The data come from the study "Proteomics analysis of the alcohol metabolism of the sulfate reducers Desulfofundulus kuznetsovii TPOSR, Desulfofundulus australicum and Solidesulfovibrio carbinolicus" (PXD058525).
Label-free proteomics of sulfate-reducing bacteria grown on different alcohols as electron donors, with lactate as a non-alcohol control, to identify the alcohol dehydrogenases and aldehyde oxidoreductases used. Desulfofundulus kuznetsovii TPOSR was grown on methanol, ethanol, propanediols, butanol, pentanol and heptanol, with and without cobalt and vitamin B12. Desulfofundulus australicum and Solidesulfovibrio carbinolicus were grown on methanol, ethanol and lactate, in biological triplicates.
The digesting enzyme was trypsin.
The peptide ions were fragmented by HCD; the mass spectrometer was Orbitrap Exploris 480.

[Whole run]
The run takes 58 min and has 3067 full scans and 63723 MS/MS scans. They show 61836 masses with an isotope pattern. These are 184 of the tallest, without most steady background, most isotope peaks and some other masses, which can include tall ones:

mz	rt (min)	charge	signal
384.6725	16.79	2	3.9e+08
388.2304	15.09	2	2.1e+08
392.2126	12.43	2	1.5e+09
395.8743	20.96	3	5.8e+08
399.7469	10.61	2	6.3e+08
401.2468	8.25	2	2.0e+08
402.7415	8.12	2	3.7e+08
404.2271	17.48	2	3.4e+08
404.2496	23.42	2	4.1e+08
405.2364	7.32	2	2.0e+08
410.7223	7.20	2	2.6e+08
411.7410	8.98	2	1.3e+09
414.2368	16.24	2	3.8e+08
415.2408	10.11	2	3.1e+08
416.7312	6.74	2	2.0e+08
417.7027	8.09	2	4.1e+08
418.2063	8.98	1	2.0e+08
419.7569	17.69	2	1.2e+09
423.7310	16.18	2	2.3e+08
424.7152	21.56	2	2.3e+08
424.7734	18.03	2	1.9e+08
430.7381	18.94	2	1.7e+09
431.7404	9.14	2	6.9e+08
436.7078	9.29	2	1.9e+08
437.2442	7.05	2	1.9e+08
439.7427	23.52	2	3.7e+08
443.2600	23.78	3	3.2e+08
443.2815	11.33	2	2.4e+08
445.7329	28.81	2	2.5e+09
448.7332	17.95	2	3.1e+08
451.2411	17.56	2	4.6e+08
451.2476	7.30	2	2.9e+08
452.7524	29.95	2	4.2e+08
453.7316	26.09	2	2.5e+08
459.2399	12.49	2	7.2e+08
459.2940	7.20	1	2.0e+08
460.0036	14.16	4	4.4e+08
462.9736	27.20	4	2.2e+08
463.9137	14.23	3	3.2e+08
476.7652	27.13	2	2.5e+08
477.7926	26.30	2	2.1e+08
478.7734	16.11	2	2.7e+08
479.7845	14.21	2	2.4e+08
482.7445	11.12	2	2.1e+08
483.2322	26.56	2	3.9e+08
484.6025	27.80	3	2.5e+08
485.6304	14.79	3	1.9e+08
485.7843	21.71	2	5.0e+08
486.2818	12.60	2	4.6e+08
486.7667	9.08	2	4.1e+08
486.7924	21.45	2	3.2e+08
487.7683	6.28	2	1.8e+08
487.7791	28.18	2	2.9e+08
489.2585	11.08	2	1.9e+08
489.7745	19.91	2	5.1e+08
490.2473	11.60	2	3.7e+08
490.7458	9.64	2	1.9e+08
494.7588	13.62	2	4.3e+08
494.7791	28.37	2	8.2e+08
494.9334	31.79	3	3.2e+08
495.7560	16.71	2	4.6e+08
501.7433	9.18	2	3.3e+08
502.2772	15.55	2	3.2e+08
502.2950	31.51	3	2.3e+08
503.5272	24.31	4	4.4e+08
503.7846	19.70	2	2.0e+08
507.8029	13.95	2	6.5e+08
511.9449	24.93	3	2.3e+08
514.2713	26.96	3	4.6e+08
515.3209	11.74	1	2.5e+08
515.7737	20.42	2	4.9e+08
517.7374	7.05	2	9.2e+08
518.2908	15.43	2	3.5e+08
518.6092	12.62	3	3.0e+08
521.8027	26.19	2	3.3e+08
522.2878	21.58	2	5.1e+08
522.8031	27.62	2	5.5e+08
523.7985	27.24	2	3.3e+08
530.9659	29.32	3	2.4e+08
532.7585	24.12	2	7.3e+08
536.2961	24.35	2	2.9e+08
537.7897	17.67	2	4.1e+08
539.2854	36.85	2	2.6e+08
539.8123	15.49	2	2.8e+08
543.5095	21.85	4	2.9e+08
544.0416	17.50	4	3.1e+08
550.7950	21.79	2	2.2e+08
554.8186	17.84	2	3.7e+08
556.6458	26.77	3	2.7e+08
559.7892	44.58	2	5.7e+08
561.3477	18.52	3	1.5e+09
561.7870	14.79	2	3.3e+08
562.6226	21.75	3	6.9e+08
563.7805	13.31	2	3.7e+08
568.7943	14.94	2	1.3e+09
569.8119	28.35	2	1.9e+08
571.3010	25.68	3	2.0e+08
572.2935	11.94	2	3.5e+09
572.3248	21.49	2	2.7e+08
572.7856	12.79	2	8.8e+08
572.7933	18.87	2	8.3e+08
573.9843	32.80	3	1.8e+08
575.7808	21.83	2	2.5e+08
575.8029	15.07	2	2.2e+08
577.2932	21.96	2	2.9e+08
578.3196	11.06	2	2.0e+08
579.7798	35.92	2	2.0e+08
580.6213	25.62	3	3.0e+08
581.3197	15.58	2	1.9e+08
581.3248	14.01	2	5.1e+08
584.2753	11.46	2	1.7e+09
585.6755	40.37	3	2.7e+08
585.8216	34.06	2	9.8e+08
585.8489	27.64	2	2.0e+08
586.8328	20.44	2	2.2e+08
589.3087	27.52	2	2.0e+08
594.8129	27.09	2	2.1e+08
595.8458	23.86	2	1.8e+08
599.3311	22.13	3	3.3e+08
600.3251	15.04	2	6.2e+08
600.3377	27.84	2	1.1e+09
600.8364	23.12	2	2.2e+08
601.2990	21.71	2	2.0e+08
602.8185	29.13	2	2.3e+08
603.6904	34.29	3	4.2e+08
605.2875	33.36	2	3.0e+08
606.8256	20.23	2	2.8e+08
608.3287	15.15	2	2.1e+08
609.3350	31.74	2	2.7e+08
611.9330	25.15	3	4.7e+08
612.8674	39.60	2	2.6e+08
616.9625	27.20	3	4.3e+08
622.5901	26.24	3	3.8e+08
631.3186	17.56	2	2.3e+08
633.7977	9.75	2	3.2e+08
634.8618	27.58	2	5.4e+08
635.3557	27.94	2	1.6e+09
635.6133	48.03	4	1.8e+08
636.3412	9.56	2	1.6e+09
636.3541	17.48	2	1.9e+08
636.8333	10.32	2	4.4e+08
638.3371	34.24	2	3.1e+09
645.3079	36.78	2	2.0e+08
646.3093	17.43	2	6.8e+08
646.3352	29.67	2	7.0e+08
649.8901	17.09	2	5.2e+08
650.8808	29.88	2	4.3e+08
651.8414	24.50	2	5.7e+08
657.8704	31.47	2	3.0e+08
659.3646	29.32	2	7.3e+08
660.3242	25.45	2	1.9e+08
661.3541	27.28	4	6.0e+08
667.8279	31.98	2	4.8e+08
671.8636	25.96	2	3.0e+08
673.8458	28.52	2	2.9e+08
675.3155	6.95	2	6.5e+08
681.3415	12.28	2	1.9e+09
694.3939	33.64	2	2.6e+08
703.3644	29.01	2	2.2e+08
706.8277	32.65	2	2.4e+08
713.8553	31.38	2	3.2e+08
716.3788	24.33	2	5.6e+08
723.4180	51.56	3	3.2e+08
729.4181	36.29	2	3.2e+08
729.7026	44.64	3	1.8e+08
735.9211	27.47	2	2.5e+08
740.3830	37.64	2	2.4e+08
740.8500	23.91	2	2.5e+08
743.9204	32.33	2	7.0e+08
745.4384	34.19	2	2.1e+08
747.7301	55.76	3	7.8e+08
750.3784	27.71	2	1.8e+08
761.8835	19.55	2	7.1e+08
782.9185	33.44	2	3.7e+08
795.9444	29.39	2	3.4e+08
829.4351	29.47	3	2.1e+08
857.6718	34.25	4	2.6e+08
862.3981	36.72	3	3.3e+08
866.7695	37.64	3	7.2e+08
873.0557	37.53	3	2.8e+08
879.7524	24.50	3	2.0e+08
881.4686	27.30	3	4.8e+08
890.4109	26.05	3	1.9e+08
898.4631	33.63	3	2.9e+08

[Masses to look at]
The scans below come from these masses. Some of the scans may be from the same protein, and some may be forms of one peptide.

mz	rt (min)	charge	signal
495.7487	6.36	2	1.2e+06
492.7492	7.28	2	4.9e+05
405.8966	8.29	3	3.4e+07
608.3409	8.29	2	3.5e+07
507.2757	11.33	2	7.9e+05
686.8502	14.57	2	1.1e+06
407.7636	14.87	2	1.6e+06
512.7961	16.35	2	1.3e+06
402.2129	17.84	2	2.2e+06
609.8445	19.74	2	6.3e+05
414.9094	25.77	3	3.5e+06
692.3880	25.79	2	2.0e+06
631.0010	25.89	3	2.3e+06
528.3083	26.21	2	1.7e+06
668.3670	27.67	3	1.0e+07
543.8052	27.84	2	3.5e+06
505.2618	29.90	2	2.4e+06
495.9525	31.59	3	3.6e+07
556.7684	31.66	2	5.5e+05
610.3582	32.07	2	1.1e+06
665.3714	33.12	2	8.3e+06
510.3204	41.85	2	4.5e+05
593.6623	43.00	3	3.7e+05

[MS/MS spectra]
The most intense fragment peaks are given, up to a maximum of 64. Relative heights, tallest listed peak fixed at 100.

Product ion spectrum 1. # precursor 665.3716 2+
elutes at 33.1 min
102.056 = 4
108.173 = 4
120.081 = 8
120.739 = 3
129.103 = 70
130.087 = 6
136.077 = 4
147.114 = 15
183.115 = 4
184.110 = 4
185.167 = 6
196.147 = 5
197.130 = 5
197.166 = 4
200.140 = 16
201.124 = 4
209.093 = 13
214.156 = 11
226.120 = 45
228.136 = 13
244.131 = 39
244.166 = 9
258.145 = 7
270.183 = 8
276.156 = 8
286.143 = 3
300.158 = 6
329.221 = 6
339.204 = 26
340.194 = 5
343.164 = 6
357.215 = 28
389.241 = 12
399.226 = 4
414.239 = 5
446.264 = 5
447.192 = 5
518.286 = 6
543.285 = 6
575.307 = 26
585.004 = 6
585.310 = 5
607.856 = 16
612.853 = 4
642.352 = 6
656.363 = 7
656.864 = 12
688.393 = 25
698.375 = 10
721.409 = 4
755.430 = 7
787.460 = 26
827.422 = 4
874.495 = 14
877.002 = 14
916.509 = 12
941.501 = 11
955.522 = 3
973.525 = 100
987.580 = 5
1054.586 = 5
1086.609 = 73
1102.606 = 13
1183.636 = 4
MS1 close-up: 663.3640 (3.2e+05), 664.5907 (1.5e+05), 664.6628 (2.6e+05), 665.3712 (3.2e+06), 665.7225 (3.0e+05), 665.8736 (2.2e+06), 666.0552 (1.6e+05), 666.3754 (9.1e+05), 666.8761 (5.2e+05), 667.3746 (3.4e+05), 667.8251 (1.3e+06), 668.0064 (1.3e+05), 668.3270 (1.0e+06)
What it could be:
- DKLGEVLGELEK (99%)
Source protein: Polyhydroxyalkanoate synthesis regulator (C3Y92_15095, A0A4V0YR41, Solidesulfovibrio carbinolicus)
Fragment annotation:
mz,ion
973.525,y9
1086.609,y10
129.103,y1-H2O
226.120,b2-H2O
244.131,b2
357.215,b3
575.307,y5
787.460,y7
339.204,b3-H2O
688.393,y6
607.856,y11²⁺
147.114,y1
916.509,y8
389.241,y3
656.864,precursor-NH3²⁺
941.501,b9
270.183,int VLG
276.156,y2
755.430,b7
258.145,y2-H2O
656.363,precursor-H2O²⁺
329.221,a3
543.285,b5
642.352,b6
518.286,y4
130.087,y1-NH3
300.158,int LGE
1054.586,b10
340.194,b3-NH3
414.239,b4
399.226,int LGEV
1183.636,b11
102.056,immonium E
286.143,int GEV
955.522,y9-H2O

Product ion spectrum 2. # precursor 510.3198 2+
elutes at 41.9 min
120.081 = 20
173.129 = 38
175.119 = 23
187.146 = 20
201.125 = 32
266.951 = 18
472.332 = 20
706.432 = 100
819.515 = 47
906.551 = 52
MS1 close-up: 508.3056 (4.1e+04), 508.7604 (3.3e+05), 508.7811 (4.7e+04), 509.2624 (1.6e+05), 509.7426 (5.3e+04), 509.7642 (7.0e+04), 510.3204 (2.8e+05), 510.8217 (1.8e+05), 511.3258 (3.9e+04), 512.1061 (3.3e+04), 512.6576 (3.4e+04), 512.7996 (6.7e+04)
What it could be:
- LSLSFLLAR (99%)
Source protein: Ribosomal methyltransferase (C3Y92_08205, A0A4P6HJ50, Solidesulfovibrio carbinolicus)
Fragment annotation:
mz,ion
706.432,y6
906.551,y8
819.515,y7
173.129,a2
201.125,b2
175.119,y1
472.332,y4
120.081,immonium F

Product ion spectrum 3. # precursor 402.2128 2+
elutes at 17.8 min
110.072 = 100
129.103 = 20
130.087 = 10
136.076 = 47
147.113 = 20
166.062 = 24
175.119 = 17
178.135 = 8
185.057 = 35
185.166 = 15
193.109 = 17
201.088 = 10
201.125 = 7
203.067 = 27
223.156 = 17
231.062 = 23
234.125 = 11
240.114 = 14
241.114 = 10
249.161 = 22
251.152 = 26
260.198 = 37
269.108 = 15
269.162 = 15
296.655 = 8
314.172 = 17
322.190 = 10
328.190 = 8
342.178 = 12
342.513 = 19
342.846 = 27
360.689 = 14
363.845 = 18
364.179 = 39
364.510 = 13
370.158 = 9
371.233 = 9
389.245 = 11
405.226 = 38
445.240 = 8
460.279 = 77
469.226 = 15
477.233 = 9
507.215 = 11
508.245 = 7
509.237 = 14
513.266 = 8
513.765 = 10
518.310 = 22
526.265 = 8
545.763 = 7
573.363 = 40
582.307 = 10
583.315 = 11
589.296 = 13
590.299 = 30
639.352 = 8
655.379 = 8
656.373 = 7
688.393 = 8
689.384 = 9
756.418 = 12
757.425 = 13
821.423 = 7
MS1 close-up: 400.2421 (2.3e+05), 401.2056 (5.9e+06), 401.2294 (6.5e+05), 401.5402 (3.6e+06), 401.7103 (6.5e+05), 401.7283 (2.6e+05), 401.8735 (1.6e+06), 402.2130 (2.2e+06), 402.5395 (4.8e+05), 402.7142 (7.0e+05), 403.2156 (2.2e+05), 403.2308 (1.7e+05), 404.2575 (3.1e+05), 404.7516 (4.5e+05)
What it could be:
- DDIAELK (99%)
Source protein: Polyhydroxyalkanoate synthesis regulator (C3Y92_15095, A0A4V0YR41, Solidesulfovibrio carbinolicus)
Fragment annotation:
mz,ion
460.279,y4
573.363,y5
260.198,y2
203.067,a2
231.062,b2
129.103,y1-H2O
147.113,y1
314.172,int IAE
389.245,y3
130.087,y1-NH3
371.233,y3-H2O
688.393,y6

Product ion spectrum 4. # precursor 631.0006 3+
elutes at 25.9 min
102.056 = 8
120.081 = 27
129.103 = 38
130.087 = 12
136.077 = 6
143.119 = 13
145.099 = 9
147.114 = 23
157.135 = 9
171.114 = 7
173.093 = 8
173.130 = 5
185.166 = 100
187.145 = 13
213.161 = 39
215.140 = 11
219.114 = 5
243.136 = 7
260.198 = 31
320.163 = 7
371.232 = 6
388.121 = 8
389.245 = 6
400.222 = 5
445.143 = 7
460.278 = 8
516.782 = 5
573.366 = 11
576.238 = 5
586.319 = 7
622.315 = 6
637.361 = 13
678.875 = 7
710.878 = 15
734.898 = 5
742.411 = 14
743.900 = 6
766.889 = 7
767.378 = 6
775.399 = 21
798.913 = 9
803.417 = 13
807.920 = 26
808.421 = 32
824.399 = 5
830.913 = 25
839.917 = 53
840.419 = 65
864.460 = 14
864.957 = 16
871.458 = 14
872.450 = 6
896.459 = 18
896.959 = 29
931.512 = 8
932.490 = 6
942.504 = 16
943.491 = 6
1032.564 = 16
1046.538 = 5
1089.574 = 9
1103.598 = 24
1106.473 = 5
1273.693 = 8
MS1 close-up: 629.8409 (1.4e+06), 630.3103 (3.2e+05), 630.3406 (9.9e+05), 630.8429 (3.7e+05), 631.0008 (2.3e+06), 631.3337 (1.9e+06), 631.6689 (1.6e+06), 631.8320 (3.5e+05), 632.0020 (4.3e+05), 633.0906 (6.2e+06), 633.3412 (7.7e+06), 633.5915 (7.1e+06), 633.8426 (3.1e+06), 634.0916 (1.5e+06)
Compared with scan 3, the neutral mass is about 1087.57 Da heavier. Recurring here: that scan's y1, y2, y3, y4 and y5.
What it could be:
- VLEEM[Oxidation]GLATKDDIAELK (99%)
Source protein: Polyhydroxyalkanoate synthesis regulator (C3Y92_15095, A0A4V0YR41, Solidesulfovibrio carbinolicus)
Fragment annotation:
mz,ion
185.166,a2
840.419,y15²⁺ 13C
839.917,y15²⁺
213.161,b2
129.103,y1-H2O
808.421,y15-CH4SO²⁺ 13C
260.198,y2
896.959,y16²⁺ 13C
807.920,y15-CH4SO²⁺
830.913,y15-H2O²⁺
1103.598,y10
147.114,y1
775.399,y14²⁺
896.459,y16²⁺
1032.564,y9
864.957,y16-CH4SO²⁺ 13C
710.878,y13²⁺
864.460,y16-CH4SO²⁺
143.119,int GL-CO
637.361,y12²⁺
803.417,y7
130.087,y1-NH3
573.366,y5
215.140,int LE-CO
145.099,int AT-CO
102.056,immonium E
931.512,y8
173.093,int AT
1273.693,y12
460.278,y4
171.114,int GL
678.875,y13-CH4SO²⁺
766.889,y14-NH3²⁺
243.136,int LE
371.232,y3-H2O
389.245,y3
516.782,y9²⁺

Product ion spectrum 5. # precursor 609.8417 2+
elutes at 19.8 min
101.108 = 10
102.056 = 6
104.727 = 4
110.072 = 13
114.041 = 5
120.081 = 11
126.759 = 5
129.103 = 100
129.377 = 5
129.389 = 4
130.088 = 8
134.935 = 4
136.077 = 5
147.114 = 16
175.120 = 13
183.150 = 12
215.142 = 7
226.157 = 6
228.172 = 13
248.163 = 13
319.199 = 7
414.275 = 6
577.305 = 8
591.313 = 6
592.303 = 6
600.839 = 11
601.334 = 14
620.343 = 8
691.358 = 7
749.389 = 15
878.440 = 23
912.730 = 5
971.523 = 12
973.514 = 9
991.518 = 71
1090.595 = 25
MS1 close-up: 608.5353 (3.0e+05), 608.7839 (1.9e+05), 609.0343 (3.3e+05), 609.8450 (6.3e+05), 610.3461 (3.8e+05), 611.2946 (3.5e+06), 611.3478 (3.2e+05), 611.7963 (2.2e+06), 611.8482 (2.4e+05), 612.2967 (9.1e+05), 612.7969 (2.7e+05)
What it could be:
- KVLEEMGLATK (90%)
Source protein: Polyhydroxyalkanoate synthesis regulator (C3Y92_15095, A0A4V0YR41, Solidesulfovibrio carbinolicus)
Fragment annotation:
mz,ion
129.103,y1-H2O
991.518,y9
1090.595,y10
878.440,y8
147.114,y1
749.389,y7
601.334,precursor-NH3²⁺
248.163,y2
228.172,b2
971.523,b9
600.839,precursor-H2O²⁺
101.108,a1
973.514,y9-H2O
620.343,y6
130.088,y1-NH3
319.199,y3
102.056,immonium E
414.275,y4-H2O

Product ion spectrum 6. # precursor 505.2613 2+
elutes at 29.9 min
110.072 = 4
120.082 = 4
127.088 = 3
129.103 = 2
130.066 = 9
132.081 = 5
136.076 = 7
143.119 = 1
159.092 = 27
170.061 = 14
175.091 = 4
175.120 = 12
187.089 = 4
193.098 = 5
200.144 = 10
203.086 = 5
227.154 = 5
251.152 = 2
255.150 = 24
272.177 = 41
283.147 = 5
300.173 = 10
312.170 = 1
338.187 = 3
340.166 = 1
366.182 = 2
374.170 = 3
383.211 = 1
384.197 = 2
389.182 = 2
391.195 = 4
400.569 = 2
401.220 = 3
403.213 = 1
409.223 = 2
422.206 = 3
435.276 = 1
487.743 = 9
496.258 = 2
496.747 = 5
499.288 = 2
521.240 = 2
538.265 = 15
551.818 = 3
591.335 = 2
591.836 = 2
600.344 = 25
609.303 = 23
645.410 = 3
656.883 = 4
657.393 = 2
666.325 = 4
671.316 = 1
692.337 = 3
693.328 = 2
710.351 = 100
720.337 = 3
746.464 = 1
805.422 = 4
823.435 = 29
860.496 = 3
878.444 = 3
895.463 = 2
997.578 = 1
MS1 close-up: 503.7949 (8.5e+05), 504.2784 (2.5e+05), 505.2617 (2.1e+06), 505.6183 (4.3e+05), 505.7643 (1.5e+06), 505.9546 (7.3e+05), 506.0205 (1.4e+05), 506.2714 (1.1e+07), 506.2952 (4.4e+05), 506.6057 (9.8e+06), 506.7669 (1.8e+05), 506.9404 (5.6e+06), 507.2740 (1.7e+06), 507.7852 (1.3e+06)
What it could be:
- WLTAFSER (99%)
Source protein: Ribosomal methyltransferase (C3Y92_08205, A0A4P6HJ50, Solidesulfovibrio carbinolicus)
Fragment annotation:
mz,ion
710.351,y6
272.177,a2
823.435,y7
159.092,immonium W
609.303,y5
538.265,y4
175.120,y1
300.173,b2
496.747,precursor-NH3²⁺
391.195,y3
805.422,y7-H2O
120.082,immonium F
692.337,y6-H2O
374.170,y3-NH3
401.220,b3
693.328,y6-NH3
521.240,y4-NH3
496.258,precursor-H2O²⁺
383.211,b3-H2O
403.213,y7-H2O²⁺

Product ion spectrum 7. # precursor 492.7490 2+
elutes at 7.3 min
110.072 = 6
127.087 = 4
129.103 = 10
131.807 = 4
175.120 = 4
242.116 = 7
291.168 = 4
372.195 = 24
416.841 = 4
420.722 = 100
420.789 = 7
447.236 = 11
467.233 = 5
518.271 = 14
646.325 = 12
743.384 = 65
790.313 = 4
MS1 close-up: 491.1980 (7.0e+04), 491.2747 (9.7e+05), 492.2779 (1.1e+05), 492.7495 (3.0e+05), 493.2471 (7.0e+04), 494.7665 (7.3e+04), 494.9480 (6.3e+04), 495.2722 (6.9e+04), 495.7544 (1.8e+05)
What it could be:
- SGPPQAGAGSR (99%)
Source protein: Ribosomal methyltransferase (C3Y92_08205, A0A4P6HJ50, Solidesulfovibrio carbinolicus)
Fragment annotation:
mz,ion
420.722,y9²⁺
743.384,y8
372.195,y8²⁺
518.271,y6
646.325,y7
447.236,y5
242.116,b3
467.233,b5
175.120,y1

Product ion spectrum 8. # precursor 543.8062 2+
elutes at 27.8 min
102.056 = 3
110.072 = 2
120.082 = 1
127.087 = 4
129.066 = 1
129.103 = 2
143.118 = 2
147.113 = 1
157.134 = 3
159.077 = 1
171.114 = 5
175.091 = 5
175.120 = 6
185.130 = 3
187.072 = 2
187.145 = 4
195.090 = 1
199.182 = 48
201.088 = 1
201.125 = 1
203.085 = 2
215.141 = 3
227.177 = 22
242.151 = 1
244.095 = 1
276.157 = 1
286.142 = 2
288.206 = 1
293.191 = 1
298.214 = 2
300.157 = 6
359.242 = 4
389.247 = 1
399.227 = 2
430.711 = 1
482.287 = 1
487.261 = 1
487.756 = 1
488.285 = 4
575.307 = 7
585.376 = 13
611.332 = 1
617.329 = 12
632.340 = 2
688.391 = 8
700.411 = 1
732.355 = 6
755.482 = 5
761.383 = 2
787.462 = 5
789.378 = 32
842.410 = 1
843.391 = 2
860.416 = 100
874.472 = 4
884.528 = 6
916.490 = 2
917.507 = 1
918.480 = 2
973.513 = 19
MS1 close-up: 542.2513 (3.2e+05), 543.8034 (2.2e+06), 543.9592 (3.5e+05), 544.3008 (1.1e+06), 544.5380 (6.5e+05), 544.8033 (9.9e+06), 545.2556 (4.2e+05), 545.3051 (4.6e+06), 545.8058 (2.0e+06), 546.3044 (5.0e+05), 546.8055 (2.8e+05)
Relative to scan 1, this peptide measures about 243.13 Da lighter. The peaks in common include that scan's y1, y2, y3, y5, y6, y7 and y9. Moved by the same mass: scan 1's b4 to 171.114 (b2 here), b5 to 300.157 (b3 here), b6 to 399.227 (b4 here).
What it could be:
- LGEVLGELEK (99%)
Source protein: Polyhydroxyalkanoate synthesis regulator (C3Y92_15095, A0A4V0YR41, Solidesulfovibrio carbinolicus)
Fragment annotation:
mz,ion
973.513,y9
688.391,y6
575.307,y5
300.157,b3
171.114,b2
787.462,y7
102.056,immonium E
143.118,a2
129.103,y1-H2O
399.227,b4
389.247,y3
487.261,y9²⁺
147.113,y1
276.157,y2

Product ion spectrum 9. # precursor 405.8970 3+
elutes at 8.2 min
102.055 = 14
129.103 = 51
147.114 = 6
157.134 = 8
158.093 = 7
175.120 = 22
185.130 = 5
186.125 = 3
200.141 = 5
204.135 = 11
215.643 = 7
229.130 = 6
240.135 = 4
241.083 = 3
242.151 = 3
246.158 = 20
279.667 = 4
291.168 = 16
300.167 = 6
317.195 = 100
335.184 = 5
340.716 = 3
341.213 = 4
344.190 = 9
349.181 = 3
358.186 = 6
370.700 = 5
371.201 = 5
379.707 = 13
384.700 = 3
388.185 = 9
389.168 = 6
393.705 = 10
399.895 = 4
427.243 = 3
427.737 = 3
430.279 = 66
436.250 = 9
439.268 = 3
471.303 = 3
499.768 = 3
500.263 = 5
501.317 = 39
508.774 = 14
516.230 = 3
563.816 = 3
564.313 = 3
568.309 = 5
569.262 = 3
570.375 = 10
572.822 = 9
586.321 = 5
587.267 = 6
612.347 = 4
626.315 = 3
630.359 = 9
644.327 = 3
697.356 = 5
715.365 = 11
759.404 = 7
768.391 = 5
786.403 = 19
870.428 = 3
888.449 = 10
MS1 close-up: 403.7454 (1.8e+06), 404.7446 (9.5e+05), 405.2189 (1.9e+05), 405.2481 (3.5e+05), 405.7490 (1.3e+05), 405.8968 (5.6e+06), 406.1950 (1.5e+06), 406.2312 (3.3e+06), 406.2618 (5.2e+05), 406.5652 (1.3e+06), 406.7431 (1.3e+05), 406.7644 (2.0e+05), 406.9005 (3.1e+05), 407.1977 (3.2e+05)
What it could be:
- AKKEEEALAAR (99%)
Source protein: Polyhydroxyalkanoate synthesis regulator (C3Y92_15095, A0A4V0YR41, Solidesulfovibrio carbinolicus)
Fragment annotation:
mz,ion
317.195,y3
430.279,y4
501.317,y5
175.120,y1
246.158,y2
786.403,b7
508.774,y9²⁺
102.055,immonium E
715.365,b6
393.705,b7²⁺
888.449,y8
630.359,y6
572.822,y10²⁺
157.134,int AL-CO
215.643,y4²⁺
759.404,y7
158.093,y1-NH3
229.130,y2-NH3
300.167,y3-NH3
358.186,b6²⁺
768.391,b7-H2O
185.130,int AL
200.141,b2
371.201,y7-H2O²⁺
586.321,b5
697.356,b6-H2O
568.309,b5-H2O
500.263,y9-NH3²⁺
399.895,precursor-H2O³⁺
612.347,y6-H2O
384.700,b7-H2O²⁺
439.268,b4-H2O
516.230,int KEEE
564.313,y10-NH3²⁺
870.428,y8-H2O
349.181,b6-H2O²⁺
499.768,y9-H2O²⁺
563.816,y10-H2O²⁺

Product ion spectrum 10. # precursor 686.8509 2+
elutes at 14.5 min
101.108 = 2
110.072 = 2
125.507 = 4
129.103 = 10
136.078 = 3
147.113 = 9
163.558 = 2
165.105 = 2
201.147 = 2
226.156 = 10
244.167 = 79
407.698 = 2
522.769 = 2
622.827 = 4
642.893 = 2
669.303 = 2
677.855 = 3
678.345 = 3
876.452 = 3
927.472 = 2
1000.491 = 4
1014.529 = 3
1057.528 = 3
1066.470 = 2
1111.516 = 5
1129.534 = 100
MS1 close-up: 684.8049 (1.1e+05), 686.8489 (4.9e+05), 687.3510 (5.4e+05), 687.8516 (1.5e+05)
What it could be:
- EGGPRPGYLSDPK (90%)
Source protein: Ribosomal methyltransferase (C3Y92_08205, A0A4P6HJ50, Solidesulfovibrio carbinolicus)
Fragment annotation:
mz,ion
1129.534,b11
244.167,y2
129.103,y1-H2O
226.156,y2-H2O
147.113,y1
1111.516,b11-H2O
876.452,y8
136.078,immonium Y
927.472,b9
101.108,immonium K
407.698,b8²⁺

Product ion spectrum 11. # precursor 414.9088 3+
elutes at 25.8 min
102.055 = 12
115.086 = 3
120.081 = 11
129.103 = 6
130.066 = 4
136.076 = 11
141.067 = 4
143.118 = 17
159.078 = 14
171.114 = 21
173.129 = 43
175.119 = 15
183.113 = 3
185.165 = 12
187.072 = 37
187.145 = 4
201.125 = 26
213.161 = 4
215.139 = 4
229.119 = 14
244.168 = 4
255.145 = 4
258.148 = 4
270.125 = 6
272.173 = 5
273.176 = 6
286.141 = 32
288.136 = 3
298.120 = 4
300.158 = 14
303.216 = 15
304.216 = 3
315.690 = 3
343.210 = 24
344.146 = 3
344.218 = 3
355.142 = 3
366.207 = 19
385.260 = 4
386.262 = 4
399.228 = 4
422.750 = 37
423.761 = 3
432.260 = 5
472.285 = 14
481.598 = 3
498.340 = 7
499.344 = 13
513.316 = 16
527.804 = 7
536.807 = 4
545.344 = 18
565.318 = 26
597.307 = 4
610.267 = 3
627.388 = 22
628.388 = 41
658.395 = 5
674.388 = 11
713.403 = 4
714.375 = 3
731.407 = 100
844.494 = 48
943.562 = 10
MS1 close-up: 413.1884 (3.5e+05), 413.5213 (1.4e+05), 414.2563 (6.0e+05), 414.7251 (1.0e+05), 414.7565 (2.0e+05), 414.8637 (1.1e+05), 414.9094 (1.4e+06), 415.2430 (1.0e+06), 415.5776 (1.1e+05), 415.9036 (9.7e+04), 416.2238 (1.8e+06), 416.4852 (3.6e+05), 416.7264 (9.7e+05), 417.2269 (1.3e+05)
Against scan 8, the neutral mass is about 156.11 Da heavier. Shared peaks include scan 8's b2, b3 and b4. Shifted by that mass: that scan's y1 to 303.216 (y2 here), y2 to 432.260 (y3 here), y3 to 545.344 (y4 here), y5 to 731.407 (y6 here), y6 to 844.494 (y7 here).
What it could be:
- LGEVLGELEKR (99%)
Source protein: Polyhydroxyalkanoate synthesis regulator (C3Y92_15095, A0A4V0YR41, Solidesulfovibrio carbinolicus)
Fragment annotation:
mz,ion
731.407,y6
844.494,y7
187.072,int GE
422.750,y7²⁺
286.141,int GEV
201.125,int EV-CO
565.318,y10²⁺
171.114,b2
366.207,y6²⁺
545.344,y4
143.118,a2
175.119,y1
303.216,y2
300.158,b3
229.119,int EV
472.285,y8²⁺
159.078,int GE-CO
102.055,immonium E
185.165,int VL-CO
674.388,y5
943.562,y8
527.804,y9-H2O²⁺
273.176,y4²⁺
432.260,y3
536.807,y9²⁺
258.148,int EK
713.403,y6-H2O
213.161,int VL
399.228,b4

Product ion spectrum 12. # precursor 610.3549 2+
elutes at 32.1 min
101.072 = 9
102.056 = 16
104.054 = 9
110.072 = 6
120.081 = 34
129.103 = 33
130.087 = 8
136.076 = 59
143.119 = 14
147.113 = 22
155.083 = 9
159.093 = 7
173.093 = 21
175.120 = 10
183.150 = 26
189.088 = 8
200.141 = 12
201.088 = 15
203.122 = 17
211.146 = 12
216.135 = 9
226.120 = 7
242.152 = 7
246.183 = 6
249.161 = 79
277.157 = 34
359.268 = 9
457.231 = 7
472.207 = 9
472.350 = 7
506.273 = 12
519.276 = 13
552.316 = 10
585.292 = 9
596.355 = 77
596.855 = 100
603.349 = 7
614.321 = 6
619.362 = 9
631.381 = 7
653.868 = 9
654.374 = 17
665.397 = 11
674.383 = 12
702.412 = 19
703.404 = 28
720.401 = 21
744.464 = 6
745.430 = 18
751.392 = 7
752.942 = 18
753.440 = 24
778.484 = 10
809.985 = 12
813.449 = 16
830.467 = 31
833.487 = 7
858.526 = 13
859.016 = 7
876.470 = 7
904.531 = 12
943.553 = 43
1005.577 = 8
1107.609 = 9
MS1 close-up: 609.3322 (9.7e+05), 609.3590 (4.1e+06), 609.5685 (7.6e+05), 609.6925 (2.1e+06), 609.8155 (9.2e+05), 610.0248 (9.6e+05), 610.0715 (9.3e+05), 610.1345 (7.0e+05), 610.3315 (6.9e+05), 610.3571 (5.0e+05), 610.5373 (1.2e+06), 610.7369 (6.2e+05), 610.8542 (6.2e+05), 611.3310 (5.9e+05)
What it could be:
- LYLQDDILVK (99%)
Source protein: asparagine synthase (glutamine-hydrolyzing) (asnB, A0A4P6HJP7, Solidesulfovibrio carbinolicus)
Fragment annotation:
mz,ion
249.161,a2
136.076,immonium Y
943.553,y8
277.157,b2
129.103,y1-H2O
830.467,y7
147.113,y1
702.412,y6
813.449,y7-NH3
359.268,y3
101.072,immonium Q
472.207,int LQDD
130.087,y1-NH3
457.231,int DDIL
472.350,y4
246.183,y2

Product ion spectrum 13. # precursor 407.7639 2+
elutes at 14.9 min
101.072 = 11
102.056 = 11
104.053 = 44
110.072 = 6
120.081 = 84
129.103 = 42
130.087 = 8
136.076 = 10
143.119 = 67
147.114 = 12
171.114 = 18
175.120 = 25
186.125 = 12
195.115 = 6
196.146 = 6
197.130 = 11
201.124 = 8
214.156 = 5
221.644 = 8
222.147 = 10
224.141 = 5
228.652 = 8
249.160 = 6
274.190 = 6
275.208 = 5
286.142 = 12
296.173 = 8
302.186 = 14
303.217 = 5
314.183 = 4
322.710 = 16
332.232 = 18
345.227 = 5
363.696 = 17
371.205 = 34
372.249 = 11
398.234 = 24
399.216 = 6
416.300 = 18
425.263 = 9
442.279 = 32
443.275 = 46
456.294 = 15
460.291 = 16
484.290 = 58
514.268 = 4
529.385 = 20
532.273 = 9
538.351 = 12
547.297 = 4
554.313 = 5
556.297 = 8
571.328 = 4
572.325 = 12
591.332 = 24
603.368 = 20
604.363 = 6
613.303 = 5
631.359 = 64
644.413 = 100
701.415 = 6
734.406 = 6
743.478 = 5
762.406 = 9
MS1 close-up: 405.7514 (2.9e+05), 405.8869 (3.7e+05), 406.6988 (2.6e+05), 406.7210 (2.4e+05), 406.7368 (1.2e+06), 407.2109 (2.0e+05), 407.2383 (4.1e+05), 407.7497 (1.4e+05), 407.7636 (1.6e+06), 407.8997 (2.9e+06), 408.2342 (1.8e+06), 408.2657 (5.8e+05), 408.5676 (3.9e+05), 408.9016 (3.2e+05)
What it could be:
- AVDILKR (85%)
- VAEVLRK (10%)
More than one sequence is compatible with the scan.
Source protein: MBOAT family protein (C3Y92_03540, A0A4P6HGY3, Solidesulfovibrio carbinolicus)
Fragment annotation, taking the likeliest candidate:
mz,ion
644.413,y5
143.119,a2
175.120,y1
529.385,y4
416.300,y3
171.114,b2
322.710,y5²⁺
286.142,b3
743.478,y6
303.217,y2
Looks chimeric with: VRDLFMQGKK, charge 3, m/z 407.90; its peaks: y1 147.114, y2 275.208, y3 332.232, b3 371.205, y4 460.291, b4 484.290, y5 591.332, b5 631.359, b6 762.406

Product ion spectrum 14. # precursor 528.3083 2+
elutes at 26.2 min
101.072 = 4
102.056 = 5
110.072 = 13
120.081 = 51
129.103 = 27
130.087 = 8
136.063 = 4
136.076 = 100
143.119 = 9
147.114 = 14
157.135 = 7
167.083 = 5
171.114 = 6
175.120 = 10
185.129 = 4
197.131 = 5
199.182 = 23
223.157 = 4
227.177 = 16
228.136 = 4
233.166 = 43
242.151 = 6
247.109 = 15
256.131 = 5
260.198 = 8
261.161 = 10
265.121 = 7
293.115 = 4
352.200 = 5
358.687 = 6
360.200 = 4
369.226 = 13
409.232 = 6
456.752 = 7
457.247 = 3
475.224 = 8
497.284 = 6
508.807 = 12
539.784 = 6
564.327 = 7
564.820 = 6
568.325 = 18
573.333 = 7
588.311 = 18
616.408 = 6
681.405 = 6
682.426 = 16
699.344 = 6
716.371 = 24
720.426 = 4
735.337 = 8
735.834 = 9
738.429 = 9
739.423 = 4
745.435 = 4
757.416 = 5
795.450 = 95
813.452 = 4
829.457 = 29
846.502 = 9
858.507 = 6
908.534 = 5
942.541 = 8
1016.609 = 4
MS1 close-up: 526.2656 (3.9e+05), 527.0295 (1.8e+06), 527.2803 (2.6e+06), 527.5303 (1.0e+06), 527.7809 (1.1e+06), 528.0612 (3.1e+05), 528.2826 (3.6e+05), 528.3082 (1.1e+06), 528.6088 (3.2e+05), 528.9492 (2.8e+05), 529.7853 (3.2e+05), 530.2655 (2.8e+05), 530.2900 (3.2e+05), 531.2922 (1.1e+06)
What it could be:
- FLGGLAQPPR (99%)
Source protein: asparagine synthase (glutamine-hydrolyzing) (asnB, A0A4P6HJP7, Solidesulfovibrio carbinolicus)
Fragment annotation:
mz,ion
795.450,y8
120.081,immonium F
233.166,a2
568.325,y5
369.226,y3
175.120,y1
261.161,b2
738.429,y7
242.151,int GLA
681.405,y6
497.284,y4
908.534,y9
352.200,y3-NH3
101.072,immonium Q
228.136,int LGG

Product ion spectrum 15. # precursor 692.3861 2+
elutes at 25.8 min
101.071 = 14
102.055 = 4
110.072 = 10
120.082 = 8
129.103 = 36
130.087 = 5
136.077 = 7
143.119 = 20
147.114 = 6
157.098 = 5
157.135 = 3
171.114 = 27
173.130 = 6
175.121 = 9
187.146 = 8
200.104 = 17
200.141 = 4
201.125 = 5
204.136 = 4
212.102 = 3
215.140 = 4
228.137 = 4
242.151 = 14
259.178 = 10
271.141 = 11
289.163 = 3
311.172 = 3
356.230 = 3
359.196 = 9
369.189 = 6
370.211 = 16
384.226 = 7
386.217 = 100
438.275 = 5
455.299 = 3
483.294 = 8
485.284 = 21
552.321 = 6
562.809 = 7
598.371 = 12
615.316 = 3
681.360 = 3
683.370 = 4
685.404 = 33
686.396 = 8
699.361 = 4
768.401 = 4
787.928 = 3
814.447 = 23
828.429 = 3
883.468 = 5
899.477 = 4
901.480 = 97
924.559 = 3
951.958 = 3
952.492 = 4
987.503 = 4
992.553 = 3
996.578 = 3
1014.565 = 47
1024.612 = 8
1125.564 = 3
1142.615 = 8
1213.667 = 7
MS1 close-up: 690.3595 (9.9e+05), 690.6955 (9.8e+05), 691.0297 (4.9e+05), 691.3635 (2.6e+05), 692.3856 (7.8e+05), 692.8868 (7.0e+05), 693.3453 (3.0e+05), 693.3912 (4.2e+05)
What it could be:
- VAAQLSESLVPGGR (99%)
Source protein: Ribosomal methyltransferase (C3Y92_08205, A0A4P6HJ50, Solidesulfovibrio carbinolicus)
Fragment annotation:
mz,ion
386.217,y4
901.480,y9
1014.565,y10
685.404,y7
171.114,b2
814.447,y8
485.284,y5
143.119,a2
200.104,int AQ
370.211,b4
242.151,b3
101.071,immonium Q
598.371,y6
271.141,int AAQ
175.121,y1
483.294,b5
1142.615,y11
562.809,y11-H2O²⁺
384.226,int AAQL
1213.667,y12
173.130,int LS-CO
369.189,y4-NH3
552.321,b6-H2O
883.468,y9-H2O
201.125,int LS
102.055,immonium E
768.401,b8-H2O
212.102,int PGG
311.172,int VPGG
681.360,b7-H2O
289.163,y3
455.299,a5

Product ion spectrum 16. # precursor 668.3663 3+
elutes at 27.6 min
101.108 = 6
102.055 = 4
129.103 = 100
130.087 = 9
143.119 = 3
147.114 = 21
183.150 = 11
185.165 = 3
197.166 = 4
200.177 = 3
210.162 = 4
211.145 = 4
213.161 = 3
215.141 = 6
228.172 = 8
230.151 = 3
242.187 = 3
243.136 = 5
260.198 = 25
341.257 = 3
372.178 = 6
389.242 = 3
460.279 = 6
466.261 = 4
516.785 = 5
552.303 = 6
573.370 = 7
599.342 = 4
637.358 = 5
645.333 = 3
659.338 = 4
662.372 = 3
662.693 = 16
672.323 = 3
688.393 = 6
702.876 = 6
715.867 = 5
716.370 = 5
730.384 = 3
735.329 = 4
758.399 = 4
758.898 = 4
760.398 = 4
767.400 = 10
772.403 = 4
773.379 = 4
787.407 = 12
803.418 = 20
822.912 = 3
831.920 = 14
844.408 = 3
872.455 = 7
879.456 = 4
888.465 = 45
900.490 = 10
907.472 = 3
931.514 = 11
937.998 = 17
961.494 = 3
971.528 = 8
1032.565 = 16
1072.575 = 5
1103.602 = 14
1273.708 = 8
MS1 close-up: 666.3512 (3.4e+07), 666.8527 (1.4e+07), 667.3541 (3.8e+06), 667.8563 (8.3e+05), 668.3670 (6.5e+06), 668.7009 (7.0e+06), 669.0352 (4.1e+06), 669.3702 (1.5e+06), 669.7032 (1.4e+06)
Against scan 5, this peptide measures about 784.41 Da heavier. Recurring here: that scan's b2, b9 and y1. Moved by the same mass: scan 5's y2 to 1032.565 (y9 here), y3 to 1103.602 (y10 here).
What it could be:
- KVLEEMGLATKDDIAELK (99%)
Source protein: Polyhydroxyalkanoate synthesis regulator (C3Y92_15095, A0A4V0YR41, Solidesulfovibrio carbinolicus)
Fragment annotation:
mz,ion
129.103,y1-H2O
888.465,y16²⁺
260.198,y2
147.114,y1
803.418,y7
937.998,y17²⁺
662.693,precursor-NH3³⁺
1032.565,y9
1103.602,y10
831.920,y15²⁺
787.407,b7
931.514,y8
767.400,y14²⁺
900.490,b8
130.087,y1-NH3
1273.708,y12
971.528,b9
228.172,b2
872.455,b16²⁺
215.141,int LE-CO
702.876,y13²⁺
688.393,y6
101.108,a1
460.279,y4
552.303,y10²⁺
372.178,int LEE
716.370,b13²⁺ 13C
243.136,int LE
637.358,y12²⁺
1072.575,b10
715.867,b13²⁺
516.785,y9²⁺
211.145,b2-NH3
758.898,y14-H2O²⁺ 13C
466.261,y8²⁺
879.456,y16-H2O²⁺
599.342,b5
758.399,y14-H2O²⁺
102.055,immonium E
772.403,b14²⁺
210.162,b2-H2O
730.384,b6
213.161,int VL
389.242,y3
341.257,b3
230.151,int TK
200.177,a2
822.912,y15-H2O²⁺
242.187,y2-H2O
185.165,int VL-CO

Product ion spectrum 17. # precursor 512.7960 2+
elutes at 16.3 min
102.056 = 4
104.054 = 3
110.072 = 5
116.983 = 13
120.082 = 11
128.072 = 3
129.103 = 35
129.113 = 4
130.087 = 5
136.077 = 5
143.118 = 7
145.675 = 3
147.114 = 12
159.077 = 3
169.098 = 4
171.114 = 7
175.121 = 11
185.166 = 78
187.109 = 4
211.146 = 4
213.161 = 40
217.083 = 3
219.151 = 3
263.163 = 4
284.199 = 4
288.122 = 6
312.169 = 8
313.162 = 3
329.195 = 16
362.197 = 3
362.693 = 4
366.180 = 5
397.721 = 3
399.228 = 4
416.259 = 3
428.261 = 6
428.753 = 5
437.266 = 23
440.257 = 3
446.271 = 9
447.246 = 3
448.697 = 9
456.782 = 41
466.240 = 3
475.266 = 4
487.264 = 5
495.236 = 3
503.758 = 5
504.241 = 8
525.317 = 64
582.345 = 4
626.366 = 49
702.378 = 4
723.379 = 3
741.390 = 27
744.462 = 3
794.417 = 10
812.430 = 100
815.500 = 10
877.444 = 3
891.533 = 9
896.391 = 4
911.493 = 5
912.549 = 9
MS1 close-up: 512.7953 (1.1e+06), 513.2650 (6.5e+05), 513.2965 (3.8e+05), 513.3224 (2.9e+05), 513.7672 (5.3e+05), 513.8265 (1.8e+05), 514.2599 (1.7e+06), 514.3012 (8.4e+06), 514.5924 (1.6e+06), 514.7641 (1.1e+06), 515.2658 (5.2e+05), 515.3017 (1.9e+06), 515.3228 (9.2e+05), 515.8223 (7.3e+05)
What it could be:
- LVADTPVPGR (99%)
Source protein: Uncharacterized protein (C3Y92_01125, A0A4P6HFS9, Solidesulfovibrio carbinolicus)
Fragment annotation:
mz,ion
812.430,y8
185.166,a2
525.317,y5
626.366,y6
213.161,b2
741.390,y7
329.195,y3
175.121,y1
794.417,y8-H2O
312.169,y3-NH3
171.114,int VA
143.118,int VA-CO
428.261,y4
288.122,int ADT
911.493,y9
284.199,b3
129.113,immonium R
263.163,y5²⁺
399.228,b4
447.246,y9-H2O²⁺
217.083,int DT
723.379,y7-H2O
362.197,y7-H2O²⁺

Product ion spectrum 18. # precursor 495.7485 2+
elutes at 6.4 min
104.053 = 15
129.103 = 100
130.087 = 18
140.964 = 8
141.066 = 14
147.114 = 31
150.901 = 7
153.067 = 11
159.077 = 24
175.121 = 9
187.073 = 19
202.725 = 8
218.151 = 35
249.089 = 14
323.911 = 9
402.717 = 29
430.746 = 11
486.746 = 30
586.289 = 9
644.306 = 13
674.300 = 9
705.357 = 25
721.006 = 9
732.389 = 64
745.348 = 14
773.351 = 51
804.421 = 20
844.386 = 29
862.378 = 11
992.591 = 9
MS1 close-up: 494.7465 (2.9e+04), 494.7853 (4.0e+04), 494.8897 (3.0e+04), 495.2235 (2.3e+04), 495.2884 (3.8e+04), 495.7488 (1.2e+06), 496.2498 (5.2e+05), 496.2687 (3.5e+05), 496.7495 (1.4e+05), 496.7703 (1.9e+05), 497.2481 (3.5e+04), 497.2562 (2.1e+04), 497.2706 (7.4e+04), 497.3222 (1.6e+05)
What it could be:
- GEVSRDEAK (99%)
Source protein: Polyhydroxyalkanoate synthesis regulator (C3Y92_15095, A0A4V0YR41, Solidesulfovibrio carbinolicus)
Fragment annotation:
mz,ion
129.103,y1-H2O
773.351,b7
218.151,y2
147.114,y1
486.746,precursor-H2O²⁺
402.717,y7²⁺
844.386,b8
705.357,y6
159.077,a2
804.421,y7
187.073,b2
130.087,y1-NH3
745.348,a7
644.306,b6

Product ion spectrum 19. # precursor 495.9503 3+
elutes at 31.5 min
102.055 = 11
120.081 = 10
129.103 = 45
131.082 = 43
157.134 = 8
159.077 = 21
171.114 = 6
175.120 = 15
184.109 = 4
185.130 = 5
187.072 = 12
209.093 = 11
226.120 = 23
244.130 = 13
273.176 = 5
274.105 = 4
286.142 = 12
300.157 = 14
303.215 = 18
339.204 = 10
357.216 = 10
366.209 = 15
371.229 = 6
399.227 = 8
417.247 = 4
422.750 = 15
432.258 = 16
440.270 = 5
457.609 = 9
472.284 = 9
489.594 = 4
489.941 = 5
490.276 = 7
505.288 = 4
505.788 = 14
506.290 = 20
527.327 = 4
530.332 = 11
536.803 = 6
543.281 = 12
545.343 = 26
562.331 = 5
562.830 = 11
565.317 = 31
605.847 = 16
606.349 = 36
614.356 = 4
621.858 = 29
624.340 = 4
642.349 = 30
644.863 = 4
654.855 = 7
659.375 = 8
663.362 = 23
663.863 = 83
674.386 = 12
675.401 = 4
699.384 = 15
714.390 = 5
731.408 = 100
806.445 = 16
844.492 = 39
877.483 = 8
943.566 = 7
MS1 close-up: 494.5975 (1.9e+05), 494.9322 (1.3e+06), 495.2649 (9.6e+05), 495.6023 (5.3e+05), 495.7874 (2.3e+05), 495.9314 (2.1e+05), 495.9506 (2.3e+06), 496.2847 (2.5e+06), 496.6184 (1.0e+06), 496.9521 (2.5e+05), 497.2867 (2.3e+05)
Compared with scan 1, the neutral mass is about 156.10 Da heavier. Shared peaks include scan 1's b2, b3, b5 and b6. Shifted by that mass: scan 1's y1 to 303.215 (y2 here), y2 to 432.258 (y3 here), y3 to 545.343 (y4 here), y4 to 674.386 (y5 here), y5 to 731.408 (y6 here).
What it could be:
- DKLGEVLGELEKR (99%)
Source protein: Polyhydroxyalkanoate synthesis regulator (C3Y92_15095, A0A4V0YR41, Solidesulfovibrio carbinolicus)
Fragment annotation:
mz,ion
731.408,y6
844.492,y7
565.317,y10²⁺
642.349,b6
621.858,y11²⁺
545.343,y4
226.120,b2-H2O
159.077,int GE-CO
303.215,y2
432.258,y3
175.120,y1
422.750,y7²⁺
366.209,y6²⁺
300.157,int LGE
244.130,b2
674.386,y5
187.072,int GE
286.142,int GEV
543.281,b5
102.055,immonium E
357.216,b3
339.204,b3-H2O
457.609,y12³⁺
472.284,y8²⁺
399.227,int LGEV
943.566,y8
490.276,precursor-NH3³⁺
171.114,int LG
371.229,int LEK
536.803,y9²⁺
273.176,y4²⁺
489.941,precursor-H2O³⁺
614.356,a6
624.340,b6-H2O
527.327,y4-H2O

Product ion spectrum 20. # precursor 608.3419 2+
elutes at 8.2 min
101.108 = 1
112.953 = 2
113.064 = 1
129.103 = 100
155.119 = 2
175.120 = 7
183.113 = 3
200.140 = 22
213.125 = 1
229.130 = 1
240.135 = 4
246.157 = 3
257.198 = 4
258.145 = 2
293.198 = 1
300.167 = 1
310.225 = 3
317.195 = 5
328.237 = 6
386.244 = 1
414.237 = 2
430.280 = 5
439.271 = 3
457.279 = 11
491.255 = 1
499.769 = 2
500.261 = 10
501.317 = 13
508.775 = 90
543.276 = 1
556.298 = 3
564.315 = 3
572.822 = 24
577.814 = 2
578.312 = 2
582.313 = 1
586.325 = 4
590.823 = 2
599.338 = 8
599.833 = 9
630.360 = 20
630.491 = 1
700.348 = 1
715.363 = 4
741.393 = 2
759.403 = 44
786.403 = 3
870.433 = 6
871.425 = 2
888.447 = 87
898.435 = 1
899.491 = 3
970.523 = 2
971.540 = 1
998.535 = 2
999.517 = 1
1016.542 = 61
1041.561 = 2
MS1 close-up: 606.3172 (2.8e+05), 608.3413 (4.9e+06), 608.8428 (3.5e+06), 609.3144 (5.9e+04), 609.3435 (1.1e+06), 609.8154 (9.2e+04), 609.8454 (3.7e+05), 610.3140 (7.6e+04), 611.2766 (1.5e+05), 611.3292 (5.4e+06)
Same neutral mass as scan 9, in a different charge state and at about the same time. Shared peaks include scan 9's y3, y4, y5, y6, y7, y8, y9²⁺ and y10²⁺.
What it could be:
- AKKEEEALAAR (99%)
Source protein: Polyhydroxyalkanoate synthesis regulator (C3Y92_15095, A0A4V0YR41, Solidesulfovibrio carbinolicus)
Fragment annotation:
mz,ion
508.775,y9²⁺
888.447,y8
1016.542,y9
759.403,y7
572.822,y10²⁺
200.140,b2
630.360,y6
501.317,y5
457.279,b4
500.261,y9-NH3²⁺
599.833,precursor-NH3²⁺
599.338,precursor-H2O²⁺
175.120,y1
870.433,y8-H2O
328.237,b3
317.195,y3
430.280,y4
586.325,b5
257.198,int KK
715.363,b6
240.135,int KE-H2O
183.113,b2-NH3
439.271,b4-H2O
786.403,b7
564.315,y10-NH3²⁺
246.157,y2
310.225,b3-H2O
899.491,b8
871.425,y8-NH3
499.769,y9-H2O²⁺
970.523,b9
258.145,int KE
998.535,y9-H2O
1041.561,b10
741.393,y7-H2O
999.517,y9-NH3
229.130,y2-NH3
101.108,immonium K
300.167,y3-NH3
386.244,int KKE

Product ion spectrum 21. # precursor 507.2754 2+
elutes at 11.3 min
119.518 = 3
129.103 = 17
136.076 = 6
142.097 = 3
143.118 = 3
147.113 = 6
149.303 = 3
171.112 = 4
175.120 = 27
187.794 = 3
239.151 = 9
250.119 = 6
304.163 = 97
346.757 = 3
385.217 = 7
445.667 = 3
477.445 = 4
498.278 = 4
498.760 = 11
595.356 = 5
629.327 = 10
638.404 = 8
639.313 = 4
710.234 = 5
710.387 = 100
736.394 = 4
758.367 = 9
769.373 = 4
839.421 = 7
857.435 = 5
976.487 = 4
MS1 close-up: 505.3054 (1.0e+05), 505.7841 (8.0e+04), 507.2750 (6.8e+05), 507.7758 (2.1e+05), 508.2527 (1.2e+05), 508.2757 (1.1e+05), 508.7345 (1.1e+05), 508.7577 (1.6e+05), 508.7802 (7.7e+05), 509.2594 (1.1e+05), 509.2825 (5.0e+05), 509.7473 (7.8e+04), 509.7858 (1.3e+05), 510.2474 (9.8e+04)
What it could be:
- VREPLDER (99%)
Source protein: Ribosomal methyltransferase (C3Y92_08205, A0A4P6HJ50, Solidesulfovibrio carbinolicus)
Fragment annotation:
mz,ion
710.387,b6
304.163,y2
175.120,y1
498.760,precursor-NH3²⁺
629.327,y5
239.151,b2-NH3
758.367,y6
839.421,b7
385.217,b3
595.356,b5

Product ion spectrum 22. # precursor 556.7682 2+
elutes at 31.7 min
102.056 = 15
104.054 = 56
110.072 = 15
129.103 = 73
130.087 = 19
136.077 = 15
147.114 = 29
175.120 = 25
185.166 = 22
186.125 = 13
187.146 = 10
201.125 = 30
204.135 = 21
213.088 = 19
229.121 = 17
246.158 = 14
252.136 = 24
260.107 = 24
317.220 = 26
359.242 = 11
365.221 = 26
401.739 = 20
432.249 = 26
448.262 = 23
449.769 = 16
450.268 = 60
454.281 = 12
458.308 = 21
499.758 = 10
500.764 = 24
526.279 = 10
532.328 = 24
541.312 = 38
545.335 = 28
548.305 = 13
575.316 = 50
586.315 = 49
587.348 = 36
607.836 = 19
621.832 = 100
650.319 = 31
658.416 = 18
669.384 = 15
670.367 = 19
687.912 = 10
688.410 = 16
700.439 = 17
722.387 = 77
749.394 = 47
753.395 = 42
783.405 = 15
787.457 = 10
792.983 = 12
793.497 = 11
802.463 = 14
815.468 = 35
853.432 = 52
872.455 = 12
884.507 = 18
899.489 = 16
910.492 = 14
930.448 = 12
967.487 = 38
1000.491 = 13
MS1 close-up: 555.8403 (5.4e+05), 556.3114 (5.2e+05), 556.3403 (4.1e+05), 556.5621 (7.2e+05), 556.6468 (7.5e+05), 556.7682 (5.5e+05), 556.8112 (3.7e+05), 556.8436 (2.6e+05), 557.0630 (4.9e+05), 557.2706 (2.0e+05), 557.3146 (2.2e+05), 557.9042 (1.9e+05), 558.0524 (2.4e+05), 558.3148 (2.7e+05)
What it could be:
- AGMMFSLEAR (98%)
Source protein: asparagine synthase (glutamine-hydrolyzing) (asnB, A0A4P6HJP7, Solidesulfovibrio carbinolicus)
Fragment annotation:
mz,ion
722.387,y6
104.054,immonium M
853.432,y7
575.316,y5
175.120,y1
260.107,b3
102.056,immonium E
246.158,y2
Looks chimeric with: RSPLSPDVDLEVLAR, charge 3, m/z 556.31; its peaks: y3 359.242, b4 454.281, y4 458.308, b5 541.312, y6 700.439, b7 753.395, y7 815.468, b9 967.487

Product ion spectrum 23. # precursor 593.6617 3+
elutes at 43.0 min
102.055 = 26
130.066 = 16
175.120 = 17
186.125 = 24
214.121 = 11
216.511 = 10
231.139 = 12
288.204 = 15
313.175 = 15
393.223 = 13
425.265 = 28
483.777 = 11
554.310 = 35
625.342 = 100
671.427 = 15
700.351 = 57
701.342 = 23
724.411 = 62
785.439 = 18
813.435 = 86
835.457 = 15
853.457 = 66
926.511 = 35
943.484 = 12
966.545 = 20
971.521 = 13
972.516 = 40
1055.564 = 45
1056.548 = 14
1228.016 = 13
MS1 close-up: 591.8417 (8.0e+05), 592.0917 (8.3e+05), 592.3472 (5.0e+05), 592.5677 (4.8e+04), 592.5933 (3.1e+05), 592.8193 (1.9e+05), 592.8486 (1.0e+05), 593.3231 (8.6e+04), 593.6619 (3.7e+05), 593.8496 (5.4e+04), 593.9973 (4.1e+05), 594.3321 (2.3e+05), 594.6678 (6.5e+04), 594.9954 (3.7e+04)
What it could be:
- EDRLWLLEVAEHLR (99%)
Source protein: TPM domain-containing protein (C3Y92_15180, A0A4P6HSV7, Solidesulfovibrio carbinolicus)
Fragment annotation:
mz,ion
625.342,y5
813.435,b6
853.457,y7
724.411,y6
700.351,b5
1055.564,b8
554.310,y4
926.511,b7
425.265,y3
102.055,a1
966.545,y8
785.439,a6
175.120,y1
835.457,y7-H2O
313.175,y5²⁺
288.204,y2
483.777,y8²⁺

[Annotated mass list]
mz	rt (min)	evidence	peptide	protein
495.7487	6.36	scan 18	GEVSRDEAK	Polyhydroxyalkanoate synthesis regulator (A0A4V0YR41)
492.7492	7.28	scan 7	SGPPQAGAGSR	Ribosomal methyltransferase (A0A4P6HJ50)
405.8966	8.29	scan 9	AKKEEEALAAR	Polyhydroxyalkanoate synthesis regulator (A0A4V0YR41)
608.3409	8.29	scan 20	AKKEEEALAAR	Polyhydroxyalkanoate synthesis regulator (A0A4V0YR41)
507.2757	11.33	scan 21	VREPLDER	Ribosomal methyltransferase (A0A4P6HJ50)
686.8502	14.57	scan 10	EGGPRPGYLSDPK	Ribosomal methyltransferase (A0A4P6HJ50)
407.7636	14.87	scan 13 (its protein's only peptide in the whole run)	AVDILKR	MBOAT family protein (A0A4P6HGY3) (rests on one peptide)
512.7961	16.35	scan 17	LVADTPVPGR	Uncharacterized protein (A0A4P6HFS9)
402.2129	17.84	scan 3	DDIAELK	Polyhydroxyalkanoate synthesis regulator (A0A4V0YR41)
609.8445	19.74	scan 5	KVLEEMGLATK	Polyhydroxyalkanoate synthesis regulator (A0A4V0YR41)
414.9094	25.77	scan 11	LGEVLGELEKR	Polyhydroxyalkanoate synthesis regulator (A0A4V0YR41)
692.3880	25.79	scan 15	VAAQLSESLVPGGR	Ribosomal methyltransferase (A0A4P6HJ50)
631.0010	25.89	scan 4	VLEEM[Oxidation]GLATKDDIAELK	Polyhydroxyalkanoate synthesis regulator (A0A4V0YR41)
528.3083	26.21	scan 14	FLGGLAQPPR	asnB
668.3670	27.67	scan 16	KVLEEMGLATKDDIAELK	Polyhydroxyalkanoate synthesis regulator (A0A4V0YR41)
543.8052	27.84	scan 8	LGEVLGELEK	Polyhydroxyalkanoate synthesis regulator (A0A4V0YR41)
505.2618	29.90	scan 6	WLTAFSER	Ribosomal methyltransferase (A0A4P6HJ50)
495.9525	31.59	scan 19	DKLGEVLGELEKR	Polyhydroxyalkanoate synthesis regulator (A0A4V0YR41)
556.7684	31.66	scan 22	AGMMFSLEAR	asnB
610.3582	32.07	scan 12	LYLQDDILVK	asnB
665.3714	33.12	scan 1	DKLGEVLGELEK	Polyhydroxyalkanoate synthesis regulator (A0A4V0YR41)
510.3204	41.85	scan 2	LSLSFLLAR	Ribosomal methyltransferase (A0A4P6HJ50)
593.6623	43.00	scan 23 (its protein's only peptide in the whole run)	EDRLWLLEVAEHLR	TPM domain-containing protein (A0A4P6HSV7) (rests on one peptide)

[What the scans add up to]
- Scans 1, 3, 4, 5, 8, 9, 11, 16, 18, 19 and 20: 10 peptides of Polyhydroxyalkanoate synthesis regulator (C3Y92_15095, A0A4V0YR41, Solidesulfovibrio carbinolicus). These scans cover residues 19-40, 50-60 and 67-84 of its 92 residues.
- Scans 2, 6, 7, 10, 15 and 21: 6 peptides of Ribosomal methyltransferase (C3Y92_08205, A0A4P6HJ50, Solidesulfovibrio carbinolicus). These scans cover residues 66-78, 205-212, 216-229, 291-298, 306-314 and 421-431 of its 481 residues.
- Scans 12, 14 and 22: 3 peptides of asparagine synthase (glutamine-hydrolyzing) (asnB, A0A4P6HJP7, Solidesulfovibrio carbinolicus). These scans cover residues 422-431, 486-495 and 499-508 of its 624 residues.